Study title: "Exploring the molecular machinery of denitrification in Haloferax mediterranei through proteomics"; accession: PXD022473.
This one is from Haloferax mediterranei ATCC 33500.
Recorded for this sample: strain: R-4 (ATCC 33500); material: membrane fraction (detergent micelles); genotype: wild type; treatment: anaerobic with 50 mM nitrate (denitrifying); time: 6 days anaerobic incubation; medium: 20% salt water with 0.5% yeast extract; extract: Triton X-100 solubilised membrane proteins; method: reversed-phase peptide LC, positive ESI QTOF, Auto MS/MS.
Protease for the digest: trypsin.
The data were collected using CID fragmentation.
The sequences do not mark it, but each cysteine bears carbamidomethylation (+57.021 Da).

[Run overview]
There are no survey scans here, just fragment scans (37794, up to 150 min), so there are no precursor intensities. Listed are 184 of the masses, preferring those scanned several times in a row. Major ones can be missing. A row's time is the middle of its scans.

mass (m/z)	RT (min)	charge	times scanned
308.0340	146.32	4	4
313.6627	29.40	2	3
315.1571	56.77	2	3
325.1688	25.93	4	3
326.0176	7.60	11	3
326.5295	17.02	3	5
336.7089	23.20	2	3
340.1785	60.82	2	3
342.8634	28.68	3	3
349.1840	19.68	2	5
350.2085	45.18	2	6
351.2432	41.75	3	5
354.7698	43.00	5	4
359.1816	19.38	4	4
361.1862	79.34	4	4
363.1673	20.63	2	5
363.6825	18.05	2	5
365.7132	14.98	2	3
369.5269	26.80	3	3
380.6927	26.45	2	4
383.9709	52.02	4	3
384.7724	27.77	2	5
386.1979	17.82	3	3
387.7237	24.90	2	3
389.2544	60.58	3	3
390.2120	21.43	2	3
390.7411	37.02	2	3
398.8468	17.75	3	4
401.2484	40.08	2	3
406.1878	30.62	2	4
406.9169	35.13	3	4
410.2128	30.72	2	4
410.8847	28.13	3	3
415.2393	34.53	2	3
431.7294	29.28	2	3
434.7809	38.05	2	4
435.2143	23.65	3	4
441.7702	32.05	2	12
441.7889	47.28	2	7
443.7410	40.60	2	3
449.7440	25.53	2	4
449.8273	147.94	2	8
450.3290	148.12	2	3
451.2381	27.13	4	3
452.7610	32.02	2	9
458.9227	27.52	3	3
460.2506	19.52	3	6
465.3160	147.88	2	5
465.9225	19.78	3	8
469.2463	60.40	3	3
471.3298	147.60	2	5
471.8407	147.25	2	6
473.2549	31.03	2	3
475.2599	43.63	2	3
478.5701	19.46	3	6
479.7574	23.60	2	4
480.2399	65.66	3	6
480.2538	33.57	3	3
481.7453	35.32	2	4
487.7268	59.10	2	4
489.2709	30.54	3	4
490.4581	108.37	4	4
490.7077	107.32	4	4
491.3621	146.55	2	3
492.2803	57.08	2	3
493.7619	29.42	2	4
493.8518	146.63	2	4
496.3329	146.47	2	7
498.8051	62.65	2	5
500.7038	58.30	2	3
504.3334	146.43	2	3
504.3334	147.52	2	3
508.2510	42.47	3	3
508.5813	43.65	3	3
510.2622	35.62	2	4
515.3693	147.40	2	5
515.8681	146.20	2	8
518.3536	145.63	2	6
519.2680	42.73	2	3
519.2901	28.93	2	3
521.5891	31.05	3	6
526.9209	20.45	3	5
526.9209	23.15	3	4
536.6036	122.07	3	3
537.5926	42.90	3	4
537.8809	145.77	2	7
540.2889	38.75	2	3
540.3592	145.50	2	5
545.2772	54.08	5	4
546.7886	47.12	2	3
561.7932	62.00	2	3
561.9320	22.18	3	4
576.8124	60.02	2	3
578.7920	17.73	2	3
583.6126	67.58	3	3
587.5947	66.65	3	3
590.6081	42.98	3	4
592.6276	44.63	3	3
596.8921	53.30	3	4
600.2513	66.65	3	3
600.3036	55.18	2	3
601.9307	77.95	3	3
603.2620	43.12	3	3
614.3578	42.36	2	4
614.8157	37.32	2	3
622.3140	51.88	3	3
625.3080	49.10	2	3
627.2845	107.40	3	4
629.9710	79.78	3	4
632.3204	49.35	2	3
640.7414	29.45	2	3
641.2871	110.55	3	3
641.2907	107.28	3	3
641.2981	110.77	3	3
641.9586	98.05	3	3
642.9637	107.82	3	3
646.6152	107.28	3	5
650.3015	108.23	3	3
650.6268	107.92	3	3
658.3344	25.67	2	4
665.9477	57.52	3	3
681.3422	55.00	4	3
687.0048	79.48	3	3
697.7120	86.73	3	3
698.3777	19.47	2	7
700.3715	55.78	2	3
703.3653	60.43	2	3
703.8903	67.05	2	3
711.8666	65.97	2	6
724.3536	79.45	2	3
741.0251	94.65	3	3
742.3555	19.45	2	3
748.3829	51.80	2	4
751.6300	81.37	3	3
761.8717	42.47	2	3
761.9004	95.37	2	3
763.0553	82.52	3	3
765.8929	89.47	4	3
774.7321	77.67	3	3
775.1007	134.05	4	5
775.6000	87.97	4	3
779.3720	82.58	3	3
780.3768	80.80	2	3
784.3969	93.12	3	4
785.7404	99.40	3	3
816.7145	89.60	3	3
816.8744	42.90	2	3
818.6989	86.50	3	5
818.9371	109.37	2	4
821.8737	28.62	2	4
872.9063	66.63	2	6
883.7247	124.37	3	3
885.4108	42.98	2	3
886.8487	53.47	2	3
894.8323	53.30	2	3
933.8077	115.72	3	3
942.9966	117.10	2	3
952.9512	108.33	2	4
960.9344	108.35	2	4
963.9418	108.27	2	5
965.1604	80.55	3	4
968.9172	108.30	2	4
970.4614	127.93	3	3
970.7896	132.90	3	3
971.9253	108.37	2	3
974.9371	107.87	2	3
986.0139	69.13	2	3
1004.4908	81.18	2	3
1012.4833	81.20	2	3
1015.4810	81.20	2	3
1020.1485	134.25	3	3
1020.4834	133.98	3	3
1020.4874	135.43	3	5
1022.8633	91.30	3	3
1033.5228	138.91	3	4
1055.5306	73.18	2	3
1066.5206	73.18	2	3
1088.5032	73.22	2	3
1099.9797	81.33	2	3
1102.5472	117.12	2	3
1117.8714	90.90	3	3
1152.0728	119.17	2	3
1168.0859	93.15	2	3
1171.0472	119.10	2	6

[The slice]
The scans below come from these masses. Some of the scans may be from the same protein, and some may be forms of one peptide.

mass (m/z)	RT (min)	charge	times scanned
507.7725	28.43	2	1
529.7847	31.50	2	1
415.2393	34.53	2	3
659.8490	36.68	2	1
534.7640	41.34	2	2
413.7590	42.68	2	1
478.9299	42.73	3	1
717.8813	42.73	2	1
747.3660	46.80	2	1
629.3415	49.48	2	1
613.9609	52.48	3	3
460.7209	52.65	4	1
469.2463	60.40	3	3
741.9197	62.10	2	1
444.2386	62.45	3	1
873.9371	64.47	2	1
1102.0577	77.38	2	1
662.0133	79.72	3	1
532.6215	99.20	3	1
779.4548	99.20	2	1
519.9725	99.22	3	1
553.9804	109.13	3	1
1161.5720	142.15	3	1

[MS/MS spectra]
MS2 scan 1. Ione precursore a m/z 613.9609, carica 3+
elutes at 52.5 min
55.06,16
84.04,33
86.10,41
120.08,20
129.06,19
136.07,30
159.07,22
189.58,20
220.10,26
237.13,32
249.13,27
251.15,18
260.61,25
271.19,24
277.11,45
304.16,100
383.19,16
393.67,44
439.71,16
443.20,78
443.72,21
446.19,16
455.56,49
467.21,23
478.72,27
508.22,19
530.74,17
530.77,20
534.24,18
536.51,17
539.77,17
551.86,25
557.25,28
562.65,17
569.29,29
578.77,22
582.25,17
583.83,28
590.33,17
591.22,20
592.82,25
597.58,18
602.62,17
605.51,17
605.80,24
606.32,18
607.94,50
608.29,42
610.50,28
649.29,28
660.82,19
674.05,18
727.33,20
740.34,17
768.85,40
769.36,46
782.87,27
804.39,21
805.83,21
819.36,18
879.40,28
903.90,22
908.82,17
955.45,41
Identified fragments:
ion	m/z
y2	304.16
y6++	393.67
y7++	443.20
y9++	557.25
b6	727.33
b8	955.45
b11++	660.82
b13++	768.85
a2	249.13
parent-H2O+++	607.94
parent-NH3+++	608.29
Imm-L/I	86.10
Imm-F	120.08
Leading candidate: EFAEHILDVHETDER
Chance of being right: 85%
Not ruled out: something unlisted 15%

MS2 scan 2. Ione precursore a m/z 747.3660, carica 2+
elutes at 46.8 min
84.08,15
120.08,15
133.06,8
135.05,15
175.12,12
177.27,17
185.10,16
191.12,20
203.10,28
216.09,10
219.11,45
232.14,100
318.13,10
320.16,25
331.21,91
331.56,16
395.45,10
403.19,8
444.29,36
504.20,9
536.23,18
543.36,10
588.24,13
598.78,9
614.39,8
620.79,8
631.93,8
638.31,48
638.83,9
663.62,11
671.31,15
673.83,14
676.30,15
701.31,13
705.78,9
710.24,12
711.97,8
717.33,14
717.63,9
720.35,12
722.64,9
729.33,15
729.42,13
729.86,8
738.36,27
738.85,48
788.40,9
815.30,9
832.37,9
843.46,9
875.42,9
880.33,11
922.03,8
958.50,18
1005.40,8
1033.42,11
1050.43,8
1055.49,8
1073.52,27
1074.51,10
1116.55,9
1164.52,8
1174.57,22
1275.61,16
Identified fragments:
ion	m/z
y1	175.12
y2	232.14
y3	331.21
y4	444.29
y5	543.36
y7	729.42
y8	843.46
y9	958.50
y10	1073.52
y11	1174.57
y12	1275.61
y12++	638.31
y13++	673.83
b2	219.11
b3	320.16
b5	536.23
b8	880.33
b10	1050.43
y10-H2O	1055.49
b4-H2O	403.19
b10-NH3	1033.42
a2	191.12
parent-H2O++	738.36
parent-NH3++	738.85
int TT	203.10
int TTD	318.13
Imm-F	120.08
Leading candidate: FATTDDNDAVIVGR
Chance of being right: 99%
Not ruled out: none in contention

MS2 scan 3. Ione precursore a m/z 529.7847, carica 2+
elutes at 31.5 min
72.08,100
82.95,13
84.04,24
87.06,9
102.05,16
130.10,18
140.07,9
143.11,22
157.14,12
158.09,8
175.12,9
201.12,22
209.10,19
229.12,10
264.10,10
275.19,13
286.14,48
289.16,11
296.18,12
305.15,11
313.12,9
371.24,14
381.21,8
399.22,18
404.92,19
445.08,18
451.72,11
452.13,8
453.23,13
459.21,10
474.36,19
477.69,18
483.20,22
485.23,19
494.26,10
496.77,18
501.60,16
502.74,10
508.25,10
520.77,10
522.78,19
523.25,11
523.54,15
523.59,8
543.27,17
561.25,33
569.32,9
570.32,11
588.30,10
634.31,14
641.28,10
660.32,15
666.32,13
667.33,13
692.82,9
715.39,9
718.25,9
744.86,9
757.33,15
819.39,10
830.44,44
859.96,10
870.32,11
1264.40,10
Identified fragments:
ion	m/z
y1	175.12
y5	561.25
y6	660.32
y8	830.44
b2	229.12
b3	286.14
b4	399.22
b6	569.32
y1-NH3	158.09
b4-H2O	381.21
a2	201.12
parent-H2O++	520.77
Imm-V	72.08
Imm-E-H2O	84.04
Imm-E	102.05
Leading candidate: VEGLVAADER
Chance of being right: 90%
Not ruled out: none in contention

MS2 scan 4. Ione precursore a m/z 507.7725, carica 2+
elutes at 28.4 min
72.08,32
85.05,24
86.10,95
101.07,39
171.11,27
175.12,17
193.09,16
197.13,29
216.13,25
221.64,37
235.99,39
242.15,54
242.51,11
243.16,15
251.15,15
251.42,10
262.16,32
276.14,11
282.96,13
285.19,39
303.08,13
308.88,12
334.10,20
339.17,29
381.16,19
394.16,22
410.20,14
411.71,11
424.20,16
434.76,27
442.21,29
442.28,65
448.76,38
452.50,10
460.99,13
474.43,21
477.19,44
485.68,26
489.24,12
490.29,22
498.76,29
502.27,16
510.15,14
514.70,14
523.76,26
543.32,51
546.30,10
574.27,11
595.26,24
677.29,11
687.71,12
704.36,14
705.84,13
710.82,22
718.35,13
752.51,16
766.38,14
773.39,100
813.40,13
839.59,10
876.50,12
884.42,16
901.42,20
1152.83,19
Identified fragments:
ion	m/z
y4	442.28
y4++	221.64
y5	543.32
y7	773.39
y8	901.42
b2	242.15
y8-NH3	884.42
y8-H2O++	442.21
parent-H2O++	498.76
Imm-L/I	86.10
Leading candidate: IQDDTPLGR
Chance of being right: 85%
Not ruled out: something unlisted 15%

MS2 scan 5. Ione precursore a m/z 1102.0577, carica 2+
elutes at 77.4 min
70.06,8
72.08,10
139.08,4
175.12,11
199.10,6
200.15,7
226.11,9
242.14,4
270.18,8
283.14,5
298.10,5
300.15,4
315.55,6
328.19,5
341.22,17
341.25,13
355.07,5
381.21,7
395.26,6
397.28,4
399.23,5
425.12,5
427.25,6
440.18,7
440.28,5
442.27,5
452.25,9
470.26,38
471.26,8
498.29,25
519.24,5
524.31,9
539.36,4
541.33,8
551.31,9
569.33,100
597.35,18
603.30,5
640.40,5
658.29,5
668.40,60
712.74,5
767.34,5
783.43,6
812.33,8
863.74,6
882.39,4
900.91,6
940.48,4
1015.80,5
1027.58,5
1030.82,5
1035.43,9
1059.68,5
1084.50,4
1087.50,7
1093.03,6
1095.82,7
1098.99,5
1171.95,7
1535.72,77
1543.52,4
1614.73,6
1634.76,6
Identified fragments:
ion	m/z
y1	175.12
y5	603.30
y13	1535.72
y14	1634.76
b4	427.25
b5	498.29
b6	569.33
b7	668.40
b10	1027.58
y4-H2O	470.26
y4-NH3	471.26
b6-H2O	551.31
a6	541.33
a7	640.40
parent-H2O++	1093.03
int VEA	300.15
int VVE	328.19
Imm-P	70.06
Imm-V	72.08
Leading candidate: VVVEAAVPVYDVETEDEAIR
Chance of being right: 90%
Not ruled out: none in contention

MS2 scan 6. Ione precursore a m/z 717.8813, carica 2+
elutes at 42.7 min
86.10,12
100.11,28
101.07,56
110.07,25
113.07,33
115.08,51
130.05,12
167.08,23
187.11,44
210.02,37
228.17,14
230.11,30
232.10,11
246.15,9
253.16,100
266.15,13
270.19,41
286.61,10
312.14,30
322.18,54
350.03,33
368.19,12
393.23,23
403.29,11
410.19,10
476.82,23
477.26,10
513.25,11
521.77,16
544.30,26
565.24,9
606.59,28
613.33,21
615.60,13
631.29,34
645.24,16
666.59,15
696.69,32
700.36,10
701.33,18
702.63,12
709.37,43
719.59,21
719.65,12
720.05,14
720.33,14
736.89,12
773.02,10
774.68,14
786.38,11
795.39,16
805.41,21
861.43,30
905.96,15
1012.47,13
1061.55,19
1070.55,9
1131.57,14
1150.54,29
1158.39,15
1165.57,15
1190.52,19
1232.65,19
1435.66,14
Identified fragments:
ion	m/z
y2	322.18
y3	393.23
y10	1165.57
b2	270.19
b5	613.33
b9++	521.77
y7-NH3	805.41
b2-NH3	253.16
b3-NH3	368.19
parent-NH3++	709.37
Imm-L/I	86.10
Imm-Q	101.07
Leading candidate: LRDVETTQVAFR
Chance of being right: 85%
Not ruled out: something unlisted 15%

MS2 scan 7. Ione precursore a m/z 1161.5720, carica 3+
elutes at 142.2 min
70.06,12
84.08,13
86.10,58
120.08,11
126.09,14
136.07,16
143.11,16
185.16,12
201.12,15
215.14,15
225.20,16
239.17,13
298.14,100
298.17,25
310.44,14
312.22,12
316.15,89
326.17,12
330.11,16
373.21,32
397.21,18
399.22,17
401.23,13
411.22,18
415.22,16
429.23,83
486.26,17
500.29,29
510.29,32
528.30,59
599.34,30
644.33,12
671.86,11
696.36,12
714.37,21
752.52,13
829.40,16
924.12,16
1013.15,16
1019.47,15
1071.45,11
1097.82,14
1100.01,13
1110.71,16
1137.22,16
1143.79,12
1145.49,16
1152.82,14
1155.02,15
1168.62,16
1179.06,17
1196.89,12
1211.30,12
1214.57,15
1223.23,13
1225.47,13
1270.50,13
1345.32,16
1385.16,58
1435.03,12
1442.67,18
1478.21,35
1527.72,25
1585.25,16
Identified fragments:
ion	m/z
y3	373.21
y6	644.33
y8	829.40
y20++	1100.01
y22++	1179.06
y23++	1214.57
y26++	1385.16
y27++	1442.67
y28++	1478.21
y29++	1527.72
b3	316.15
b4	429.23
b5	528.30
b6	599.34
b7	714.37
b3-H2O	298.14
b4-H2O	411.22
b5-H2O	510.29
b7-H2O	696.36
Imm-P	70.06
Imm-L/I	86.10
Leading candidate: DTVIVADPMLATGSTMCAVLDHILENAGVDPEK
Chance of being right: 90%
Not ruled out: none in contention

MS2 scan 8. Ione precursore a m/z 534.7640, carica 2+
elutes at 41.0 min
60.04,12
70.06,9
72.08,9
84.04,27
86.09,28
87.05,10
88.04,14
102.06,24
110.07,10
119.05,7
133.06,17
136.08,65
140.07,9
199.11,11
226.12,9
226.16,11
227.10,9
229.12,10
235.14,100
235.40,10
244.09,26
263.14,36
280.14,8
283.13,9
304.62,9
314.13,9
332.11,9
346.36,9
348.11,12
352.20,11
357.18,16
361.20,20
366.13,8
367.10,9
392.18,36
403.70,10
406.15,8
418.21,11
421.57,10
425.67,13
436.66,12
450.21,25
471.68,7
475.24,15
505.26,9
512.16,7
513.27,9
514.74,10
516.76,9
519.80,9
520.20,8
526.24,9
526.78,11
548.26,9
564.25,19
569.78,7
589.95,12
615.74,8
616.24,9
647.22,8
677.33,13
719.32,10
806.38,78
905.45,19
Identified fragments:
ion	m/z
y4	450.21
y5	564.25
y6	677.33
y7	806.38
y7++	403.70
y8	905.45
b2	263.14
b3	392.18
b4	505.26
a2	235.14
parent-NH3++	526.24
int VE	229.12
int EIN	357.18
Imm-V	72.08
Imm-E-H2O	84.04
Imm-L/I	86.09
Imm-N	87.05
Imm-E	102.06
Imm-Y	136.08
Leading candidate: YVEINMGSR
Chance of being right: 99%
Not ruled out: none in contention

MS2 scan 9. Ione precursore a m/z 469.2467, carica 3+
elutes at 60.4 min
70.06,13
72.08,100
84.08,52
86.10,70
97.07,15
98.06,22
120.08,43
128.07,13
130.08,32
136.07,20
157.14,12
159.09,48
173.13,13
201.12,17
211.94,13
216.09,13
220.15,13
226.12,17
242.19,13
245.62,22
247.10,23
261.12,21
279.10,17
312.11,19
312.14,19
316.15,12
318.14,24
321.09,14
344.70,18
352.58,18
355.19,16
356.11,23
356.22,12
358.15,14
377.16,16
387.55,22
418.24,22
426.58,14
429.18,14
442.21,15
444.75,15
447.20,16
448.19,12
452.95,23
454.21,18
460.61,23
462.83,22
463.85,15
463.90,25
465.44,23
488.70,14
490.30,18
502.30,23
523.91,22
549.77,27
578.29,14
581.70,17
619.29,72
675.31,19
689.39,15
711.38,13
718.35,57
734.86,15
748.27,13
Identified fragments: no ion series assigned
Leading candidate: no confident match

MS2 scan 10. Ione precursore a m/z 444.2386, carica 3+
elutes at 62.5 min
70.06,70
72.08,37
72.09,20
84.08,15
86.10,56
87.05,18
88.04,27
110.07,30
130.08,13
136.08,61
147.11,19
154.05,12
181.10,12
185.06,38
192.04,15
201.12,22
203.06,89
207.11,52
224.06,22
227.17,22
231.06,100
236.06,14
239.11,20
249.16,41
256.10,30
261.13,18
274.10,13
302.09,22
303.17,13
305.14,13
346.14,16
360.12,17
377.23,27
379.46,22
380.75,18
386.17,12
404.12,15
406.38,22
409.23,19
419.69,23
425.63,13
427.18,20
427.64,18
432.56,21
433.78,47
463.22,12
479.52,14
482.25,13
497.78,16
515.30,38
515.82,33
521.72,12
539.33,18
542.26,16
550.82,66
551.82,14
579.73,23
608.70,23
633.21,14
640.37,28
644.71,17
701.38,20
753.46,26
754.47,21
Identified fragments:
ion	m/z
y1	147.11
y5	539.33
y6	640.37
y7	753.46
y7++	377.23
y8++	433.78
y9++	515.30
y10++	550.82
b2	231.06
b3	302.09
y2-NH3	201.12
a1	88.04
a2	203.06
a3	274.10
int TH	239.11
Imm-K-NH3	84.08
Imm-L/I	86.10
Imm-H	110.07
Imm-Y	136.08
Leading candidate: DDAYLITHALAK
Chance of being right: 99%
Not ruled out: none in contention

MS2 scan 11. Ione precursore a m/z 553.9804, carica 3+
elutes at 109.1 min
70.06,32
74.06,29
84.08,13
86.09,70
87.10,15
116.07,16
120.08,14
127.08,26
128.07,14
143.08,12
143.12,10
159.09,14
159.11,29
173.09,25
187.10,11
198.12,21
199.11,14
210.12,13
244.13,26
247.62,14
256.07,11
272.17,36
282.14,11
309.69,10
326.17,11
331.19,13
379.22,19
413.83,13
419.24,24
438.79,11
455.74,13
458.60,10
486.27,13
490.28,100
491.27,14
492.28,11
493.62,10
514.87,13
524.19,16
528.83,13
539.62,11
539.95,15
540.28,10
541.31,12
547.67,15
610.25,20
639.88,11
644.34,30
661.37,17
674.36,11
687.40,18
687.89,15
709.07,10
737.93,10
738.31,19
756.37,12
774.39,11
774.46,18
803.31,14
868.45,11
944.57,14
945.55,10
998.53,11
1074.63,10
Identified fragments:
ion	m/z
y2	272.17
y3	419.24
y3++	210.12
y4	490.28
y5	661.37
y5++	331.19
y6	774.46
y8	944.57
b3	244.13
y5-NH3	644.34
y6-NH3++	379.22
b9-H2O	868.45
Imm-P	70.06
Imm-T	74.06
Imm-L/I	86.09
Imm-F	120.08
Imm-L/I isotope	87.10
Leading candidate: AATPFVEGLLK(+43.01)AFPR
Chance of being right: 90%
Not ruled out: none in contention

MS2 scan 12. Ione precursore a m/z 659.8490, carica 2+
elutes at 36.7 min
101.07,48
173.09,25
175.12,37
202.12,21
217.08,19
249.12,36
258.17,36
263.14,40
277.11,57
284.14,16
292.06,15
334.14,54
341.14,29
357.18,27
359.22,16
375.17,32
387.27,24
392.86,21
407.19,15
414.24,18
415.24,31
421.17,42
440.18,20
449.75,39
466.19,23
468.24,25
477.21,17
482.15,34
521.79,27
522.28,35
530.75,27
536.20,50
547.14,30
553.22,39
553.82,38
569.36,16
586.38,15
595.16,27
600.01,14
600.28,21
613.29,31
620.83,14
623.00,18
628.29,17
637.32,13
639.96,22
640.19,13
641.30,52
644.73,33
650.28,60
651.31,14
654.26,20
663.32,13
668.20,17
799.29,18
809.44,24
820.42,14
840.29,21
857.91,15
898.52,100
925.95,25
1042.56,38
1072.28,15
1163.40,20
Identified fragments:
ion	m/z
y1	175.12
y3	387.27
y5	586.38
y8	898.52
y8++	449.75
y10	1042.56
y10++	521.79
b2	277.11
b3	334.14
b4	421.17
a2	249.12
Leading candidate: FEGSPSQQAVIR
Chance of being right: 90%
Not ruled out: none in contention

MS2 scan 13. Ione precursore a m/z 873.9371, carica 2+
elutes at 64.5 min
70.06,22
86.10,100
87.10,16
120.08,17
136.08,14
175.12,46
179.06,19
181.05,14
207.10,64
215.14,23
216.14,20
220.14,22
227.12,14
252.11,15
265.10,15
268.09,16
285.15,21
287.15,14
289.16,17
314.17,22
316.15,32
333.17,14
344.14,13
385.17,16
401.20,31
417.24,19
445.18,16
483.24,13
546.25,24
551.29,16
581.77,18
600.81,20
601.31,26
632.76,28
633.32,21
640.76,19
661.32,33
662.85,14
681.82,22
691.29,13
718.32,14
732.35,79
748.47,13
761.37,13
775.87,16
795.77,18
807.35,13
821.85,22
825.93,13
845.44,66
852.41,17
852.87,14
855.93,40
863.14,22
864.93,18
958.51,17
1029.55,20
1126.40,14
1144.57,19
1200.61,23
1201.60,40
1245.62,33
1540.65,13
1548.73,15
Identified fragments:
ion	m/z
y1	175.12
y3	417.24
y5	661.32
y6	732.35
y7	845.44
y8	958.51
y9	1029.55
y10	1144.57
y11	1245.62
y14	1548.73
b3	314.17
b4	401.20
b7	718.32
b12	1201.60
parent-H2O++	864.93
Imm-L/I	86.10
Leading candidate: VVDSTTDAILADEELR
Chance of being right: 99%
Not ruled out: none in contention

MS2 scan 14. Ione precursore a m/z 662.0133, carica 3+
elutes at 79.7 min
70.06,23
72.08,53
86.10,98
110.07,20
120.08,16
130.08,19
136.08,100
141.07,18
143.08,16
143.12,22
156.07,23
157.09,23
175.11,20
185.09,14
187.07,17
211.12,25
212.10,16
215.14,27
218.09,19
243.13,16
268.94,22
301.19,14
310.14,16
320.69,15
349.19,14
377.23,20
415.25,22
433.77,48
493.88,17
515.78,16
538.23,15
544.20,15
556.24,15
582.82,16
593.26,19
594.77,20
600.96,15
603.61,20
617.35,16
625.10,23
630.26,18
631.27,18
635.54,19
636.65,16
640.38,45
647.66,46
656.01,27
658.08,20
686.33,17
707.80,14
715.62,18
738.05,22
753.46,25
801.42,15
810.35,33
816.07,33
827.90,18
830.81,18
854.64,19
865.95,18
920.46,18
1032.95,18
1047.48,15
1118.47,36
Identified fragments: no ion series assigned
Leading candidate: unknown

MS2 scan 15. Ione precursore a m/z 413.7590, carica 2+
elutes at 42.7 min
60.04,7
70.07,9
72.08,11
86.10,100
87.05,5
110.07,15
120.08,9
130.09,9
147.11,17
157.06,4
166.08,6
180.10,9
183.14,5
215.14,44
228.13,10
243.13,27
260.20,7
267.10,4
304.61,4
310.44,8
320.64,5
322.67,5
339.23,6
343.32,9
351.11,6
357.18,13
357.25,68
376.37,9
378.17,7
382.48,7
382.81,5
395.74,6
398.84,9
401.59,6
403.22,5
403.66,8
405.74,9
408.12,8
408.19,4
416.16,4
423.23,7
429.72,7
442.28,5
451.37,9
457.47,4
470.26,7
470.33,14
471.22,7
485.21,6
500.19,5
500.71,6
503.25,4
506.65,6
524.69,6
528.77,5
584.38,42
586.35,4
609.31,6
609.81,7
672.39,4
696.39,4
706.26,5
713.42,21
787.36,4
Identified fragments:
ion	m/z
y1	147.11
y2	260.20
y3	357.25
y4	470.33
y5	584.38
y6	713.42
b2	243.13
b3	357.18
b4	470.26
y1-NH3	130.09
y6-NH3	696.39
a2	215.14
int NI	228.13
Imm-P	70.07
Imm-L/I	86.10
Leading candidate: LENIPLK
Chance of being right: 99%
Not ruled out: none in contention

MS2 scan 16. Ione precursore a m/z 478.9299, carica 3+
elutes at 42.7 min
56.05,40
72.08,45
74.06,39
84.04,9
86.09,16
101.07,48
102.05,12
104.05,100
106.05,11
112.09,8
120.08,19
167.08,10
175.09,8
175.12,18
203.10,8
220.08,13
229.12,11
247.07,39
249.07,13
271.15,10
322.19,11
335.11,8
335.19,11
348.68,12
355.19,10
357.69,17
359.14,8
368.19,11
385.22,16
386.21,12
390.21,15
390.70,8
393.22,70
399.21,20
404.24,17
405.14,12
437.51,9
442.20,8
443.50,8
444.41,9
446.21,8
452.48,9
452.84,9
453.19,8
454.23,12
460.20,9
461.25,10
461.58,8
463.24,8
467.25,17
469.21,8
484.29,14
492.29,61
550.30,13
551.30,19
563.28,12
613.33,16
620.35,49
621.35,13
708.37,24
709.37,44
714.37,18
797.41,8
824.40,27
Same neutral mass as scan 6, in a different charge state and at about the same time. The peaks in common include that scan's b5, y2 and y3.
Identified fragments:
ion	m/z
y1	175.12
y2	322.19
y3	393.22
y4	492.29
y5	620.35
b3	385.22
b4	484.29
b5	613.33
b6	714.37
b6++	357.69
b3-NH3	368.19
b4-NH3	467.25
b6-H2O++	348.68
b7-H2O	797.41
b7-H2O++	399.21
b8-H2O++	463.24
int ETTQ	460.20
Imm-V	72.08
Imm-T	74.06
Imm-L/I	86.09
Imm-Q	101.07
Imm-E	102.05
Imm-R-NH3	112.09
Imm-F	120.08
Leading candidate: LRDVETTQVAFR
Chance of being right: 99%
Not ruled out: none in contention

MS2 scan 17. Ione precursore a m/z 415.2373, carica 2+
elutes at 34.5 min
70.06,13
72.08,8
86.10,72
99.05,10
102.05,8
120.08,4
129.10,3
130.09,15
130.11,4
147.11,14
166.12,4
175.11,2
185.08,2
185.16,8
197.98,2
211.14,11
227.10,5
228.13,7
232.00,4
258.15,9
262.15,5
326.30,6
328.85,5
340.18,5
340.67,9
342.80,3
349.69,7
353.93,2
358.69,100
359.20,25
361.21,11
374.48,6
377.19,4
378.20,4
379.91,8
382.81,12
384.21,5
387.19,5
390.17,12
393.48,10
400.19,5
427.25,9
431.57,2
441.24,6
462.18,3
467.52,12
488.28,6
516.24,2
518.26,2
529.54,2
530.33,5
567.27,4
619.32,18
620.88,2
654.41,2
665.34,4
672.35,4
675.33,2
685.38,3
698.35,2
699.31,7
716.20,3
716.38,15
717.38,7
Identified fragments:
ion	m/z
y1	147.11
y5	619.32
y6	716.38
y6++	358.69
b2	211.14
b3	340.18
y1-H2O	129.10
y1-NH3	130.09
y2-H2O	258.15
y6-H2O++	349.69
Imm-P	70.06
Imm-L/I	86.10
Leading candidate: LPEITEK
Chance of being right: 85%
Not ruled out: something unlisted 15%

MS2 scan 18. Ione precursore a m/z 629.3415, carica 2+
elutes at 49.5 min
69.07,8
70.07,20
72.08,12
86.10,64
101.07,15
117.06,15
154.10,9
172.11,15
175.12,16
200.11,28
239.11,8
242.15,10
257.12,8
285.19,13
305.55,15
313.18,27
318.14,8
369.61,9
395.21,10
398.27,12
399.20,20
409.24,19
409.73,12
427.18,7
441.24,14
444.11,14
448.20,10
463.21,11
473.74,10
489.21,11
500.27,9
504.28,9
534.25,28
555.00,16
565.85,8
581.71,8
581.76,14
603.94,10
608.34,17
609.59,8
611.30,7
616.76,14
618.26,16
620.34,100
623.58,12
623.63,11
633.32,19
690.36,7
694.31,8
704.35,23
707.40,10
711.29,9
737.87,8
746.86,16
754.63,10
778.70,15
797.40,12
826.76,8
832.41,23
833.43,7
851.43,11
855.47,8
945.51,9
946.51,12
Identified fragments:
ion	m/z
y5	463.21
y6	534.25
y7	633.32
y8	704.35
y9	832.41
y10	945.51
b2	200.11
b3	313.18
b4-NH3	409.24
b6-NH3	608.34
b7-NH3	707.40
a1	101.07
a2	172.11
a3	285.19
parent-H2O++	620.34
int LQ	242.15
Imm-V	72.08
Imm-L/I	86.10
Leading candidate: QALLQAVAGDGSK
Chance of being right: 99%
Not ruled out: none in contention

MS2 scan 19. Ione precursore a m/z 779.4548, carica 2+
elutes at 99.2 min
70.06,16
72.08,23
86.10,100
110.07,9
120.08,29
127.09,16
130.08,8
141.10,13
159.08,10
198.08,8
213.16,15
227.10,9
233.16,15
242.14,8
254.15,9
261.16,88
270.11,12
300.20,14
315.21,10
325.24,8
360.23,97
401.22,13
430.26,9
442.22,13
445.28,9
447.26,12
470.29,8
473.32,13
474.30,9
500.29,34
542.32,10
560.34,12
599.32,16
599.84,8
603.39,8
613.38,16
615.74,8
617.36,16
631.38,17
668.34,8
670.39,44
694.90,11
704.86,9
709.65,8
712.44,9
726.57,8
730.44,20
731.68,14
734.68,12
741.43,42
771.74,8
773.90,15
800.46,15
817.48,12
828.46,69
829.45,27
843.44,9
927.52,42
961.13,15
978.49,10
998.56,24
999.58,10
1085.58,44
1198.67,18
Identified fragments:
ion	m/z
y6	670.39
y7	741.43
y8	828.46
y9	927.52
y10	998.56
y11	1085.58
y12	1198.67
y12++	599.84
b2	261.16
b3	360.23
b4	473.32
b5	560.34
b6	631.38
b7	730.44
b8	817.48
b6-H2O	613.38
b7-H2O	712.44
a2	233.16
a6	603.39
int SA	159.08
int VL	213.16
int PDG	270.11
int FVLS	447.26
Imm-P	70.06
Imm-V	72.08
Imm-L/I	86.10
Imm-F	120.08
Leading candidate: LFVLSAVSAPDGLLR
Chance of being right: 99%
Not ruled out: none in contention

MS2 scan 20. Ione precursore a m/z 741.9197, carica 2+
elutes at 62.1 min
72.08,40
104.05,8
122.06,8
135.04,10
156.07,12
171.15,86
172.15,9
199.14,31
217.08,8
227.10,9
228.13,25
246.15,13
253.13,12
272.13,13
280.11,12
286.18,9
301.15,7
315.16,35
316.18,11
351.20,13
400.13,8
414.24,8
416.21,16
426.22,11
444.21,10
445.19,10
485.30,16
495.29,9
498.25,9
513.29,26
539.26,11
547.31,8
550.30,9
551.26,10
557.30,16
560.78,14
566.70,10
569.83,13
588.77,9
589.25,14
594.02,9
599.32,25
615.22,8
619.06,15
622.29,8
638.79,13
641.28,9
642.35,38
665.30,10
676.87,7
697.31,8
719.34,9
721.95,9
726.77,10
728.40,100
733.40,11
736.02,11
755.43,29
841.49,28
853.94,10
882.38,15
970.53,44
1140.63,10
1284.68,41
Identified fragments:
ion	m/z
y2	246.15
y7	728.40
y8	841.49
y9	970.53
y11	1140.63
y13	1284.68
b2	199.14
b3	286.18
b7	642.35
b8	755.43
b6-H2O	495.29
a2	171.15
parent-NH3++	733.40
int GGI	228.13
int VSGG	301.15
int SGGI	315.16
Imm-V	72.08
a2 isotope	172.15
Leading candidate: VVSGGIEIPNTGIAR
Chance of being right: 99%
Not ruled out: none in contention

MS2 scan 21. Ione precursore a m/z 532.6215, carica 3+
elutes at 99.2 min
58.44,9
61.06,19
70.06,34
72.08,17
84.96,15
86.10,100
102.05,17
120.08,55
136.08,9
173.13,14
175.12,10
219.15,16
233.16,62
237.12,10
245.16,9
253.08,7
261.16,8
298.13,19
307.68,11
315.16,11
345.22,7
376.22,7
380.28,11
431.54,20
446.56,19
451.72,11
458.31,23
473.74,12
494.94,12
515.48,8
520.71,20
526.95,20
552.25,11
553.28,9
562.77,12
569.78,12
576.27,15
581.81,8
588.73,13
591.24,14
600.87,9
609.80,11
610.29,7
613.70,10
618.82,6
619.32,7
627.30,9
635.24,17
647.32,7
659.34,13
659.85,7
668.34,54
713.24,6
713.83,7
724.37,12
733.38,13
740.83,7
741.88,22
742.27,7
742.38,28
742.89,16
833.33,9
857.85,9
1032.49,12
Identified fragments: no ion series assigned
Leading candidate: not identified

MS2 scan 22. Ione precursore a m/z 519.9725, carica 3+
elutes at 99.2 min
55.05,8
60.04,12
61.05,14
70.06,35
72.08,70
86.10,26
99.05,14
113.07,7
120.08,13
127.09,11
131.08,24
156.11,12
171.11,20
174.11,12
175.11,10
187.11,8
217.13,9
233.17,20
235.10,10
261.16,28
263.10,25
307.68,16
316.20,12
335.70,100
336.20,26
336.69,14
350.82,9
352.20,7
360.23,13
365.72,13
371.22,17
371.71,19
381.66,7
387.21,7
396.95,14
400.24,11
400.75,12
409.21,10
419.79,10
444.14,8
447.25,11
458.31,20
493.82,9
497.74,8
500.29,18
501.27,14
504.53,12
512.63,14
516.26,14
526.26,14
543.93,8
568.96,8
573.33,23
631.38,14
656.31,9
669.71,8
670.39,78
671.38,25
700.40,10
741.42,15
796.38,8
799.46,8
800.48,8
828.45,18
The same neutral mass as scan 19, in a different charge state and at about the same time. The peaks in common include scan 19's b2, b3, b6, y6, y7 and y8.
Identified fragments:
ion	m/z
y4	458.31
y5	573.33
y6	670.39
y6++	335.70
y7	741.42
y7++	371.22
y8	828.45
b2	261.16
b3	360.23
b6	631.38
b8-H2O	799.46
a2	233.17
int AV	171.11
Imm-S	60.04
Imm-P	70.06
Imm-V	72.08
Imm-L/I	86.10
Imm-F	120.08
Leading candidate: LFVLSAVSAPDGLLR
Chance of being right: 99%
Not ruled out: none in contention

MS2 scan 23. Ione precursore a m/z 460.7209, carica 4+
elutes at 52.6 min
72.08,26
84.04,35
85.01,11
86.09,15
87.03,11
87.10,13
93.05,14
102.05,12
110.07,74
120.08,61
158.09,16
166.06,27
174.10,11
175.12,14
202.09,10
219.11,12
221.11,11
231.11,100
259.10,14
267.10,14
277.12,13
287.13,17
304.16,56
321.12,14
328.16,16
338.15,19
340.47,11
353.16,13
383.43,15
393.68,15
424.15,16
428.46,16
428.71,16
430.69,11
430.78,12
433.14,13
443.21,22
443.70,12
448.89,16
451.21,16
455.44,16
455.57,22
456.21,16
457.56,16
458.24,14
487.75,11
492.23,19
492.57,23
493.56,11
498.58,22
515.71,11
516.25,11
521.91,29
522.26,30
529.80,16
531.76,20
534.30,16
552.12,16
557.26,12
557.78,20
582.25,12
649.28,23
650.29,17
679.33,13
Same neutral mass as scan 1, at another charge and at about the same time. The peaks in common include that scan's y2, y6++, y7++ and y9++.
Identified fragments:
ion	m/z
y1	175.12
y2	304.16
y5	649.28
y6++	393.68
y7++	443.21
y9++	557.26
y14++++	428.46
b2	277.12
y1-NH3	158.09
y2-NH3	287.13
a1	102.05
parent-H2O++++	456.21
int AEH	338.15
Imm-V	72.08
Imm-E-H2O	84.04
Imm-L/I	86.09
Imm-H	110.07
Imm-F	120.08
y14++++ isotope	428.71
Leading candidate: EFAEHILDVHETDER
Chance of being right: 99%
Not ruled out: none in contention

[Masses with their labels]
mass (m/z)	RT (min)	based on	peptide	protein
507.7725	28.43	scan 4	IQDDTPLGR	phaB1
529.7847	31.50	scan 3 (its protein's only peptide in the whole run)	VEGLVAADER	Cyclase/dehydrase (I3R118) (rests on one peptide)
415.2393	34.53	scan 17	LPEITEK	upp
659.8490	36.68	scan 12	FEGSPSQQAVIR	Amino acid-binding protein (I3R8T2)
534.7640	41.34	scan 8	YVEINMGSR	DUF555 domain-containing protein (I3R5G7)
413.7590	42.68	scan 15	LENIPLK	DUF555 domain-containing protein (I3R5G7)
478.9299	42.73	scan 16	LRDVETTQVAFR	upp
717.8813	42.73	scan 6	LRDVETTQVAFR	upp
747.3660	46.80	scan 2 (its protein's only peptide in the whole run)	FATTDDNDAVIVGR	Transcriptional regulator (I3R7C7) (rests on one peptide)
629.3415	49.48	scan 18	QALLQAVAGDGSK	thiJ
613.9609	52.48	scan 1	EFAEHILDVHETDER	thiJ
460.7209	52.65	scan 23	EFAEHILDVHETDER	thiJ
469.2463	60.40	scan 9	unknown	-
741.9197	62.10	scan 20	VVSGGIEIPNTGIAR	Amino acid-binding protein (I3R8T2)
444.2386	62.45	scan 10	DDAYLITHALAK	upp
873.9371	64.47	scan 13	VVDSTTDAILADEELR	Amino acid-binding protein (I3R8T2)
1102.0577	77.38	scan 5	VVVEAAVPVYDVETEDEAIR	DUF555 domain-containing protein (I3R5G7)
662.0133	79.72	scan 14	unknown	-
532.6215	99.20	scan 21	unknown	-
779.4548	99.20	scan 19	LFVLSAVSAPDGLLR	upp
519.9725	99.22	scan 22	LFVLSAVSAPDGLLR	upp
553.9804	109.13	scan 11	AATPFVEGLLK(+43.01)AFPR	upp
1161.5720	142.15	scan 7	DTVIVADPMLATGSTMCAVLDHILENAGVDPEK	upp

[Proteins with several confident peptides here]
- Scans 1, 18 and 23: 2 peptides of ThiJ/PfpI domain protein (thiJ, I3R3I5). These scans cover residues 57-71 and 109-121 of its 227 residues.
- Scans 5, 8 and 15: 3 peptides of DUF555 domain-containing protein (HFX_1772, I3R5G7). These scans cover residues 5-24, 40-48 and 96-102 of its 136 residues.
- Scans 6, 7, 10, 11, 16, 17, 19 and 22: 6 peptides of Uracil phosphoribosyltransferase (upp, I3R8S6). These scans cover residues 7-18, 24-35, 87-101 and 132-186 of its 226 residues.
- Scans 12, 13 and 20: 3 peptides of Amino acid-binding protein (HFX_2978, I3R8T2). These scans cover residues 9-20, 35-49 and 57-72 of its 167 residues.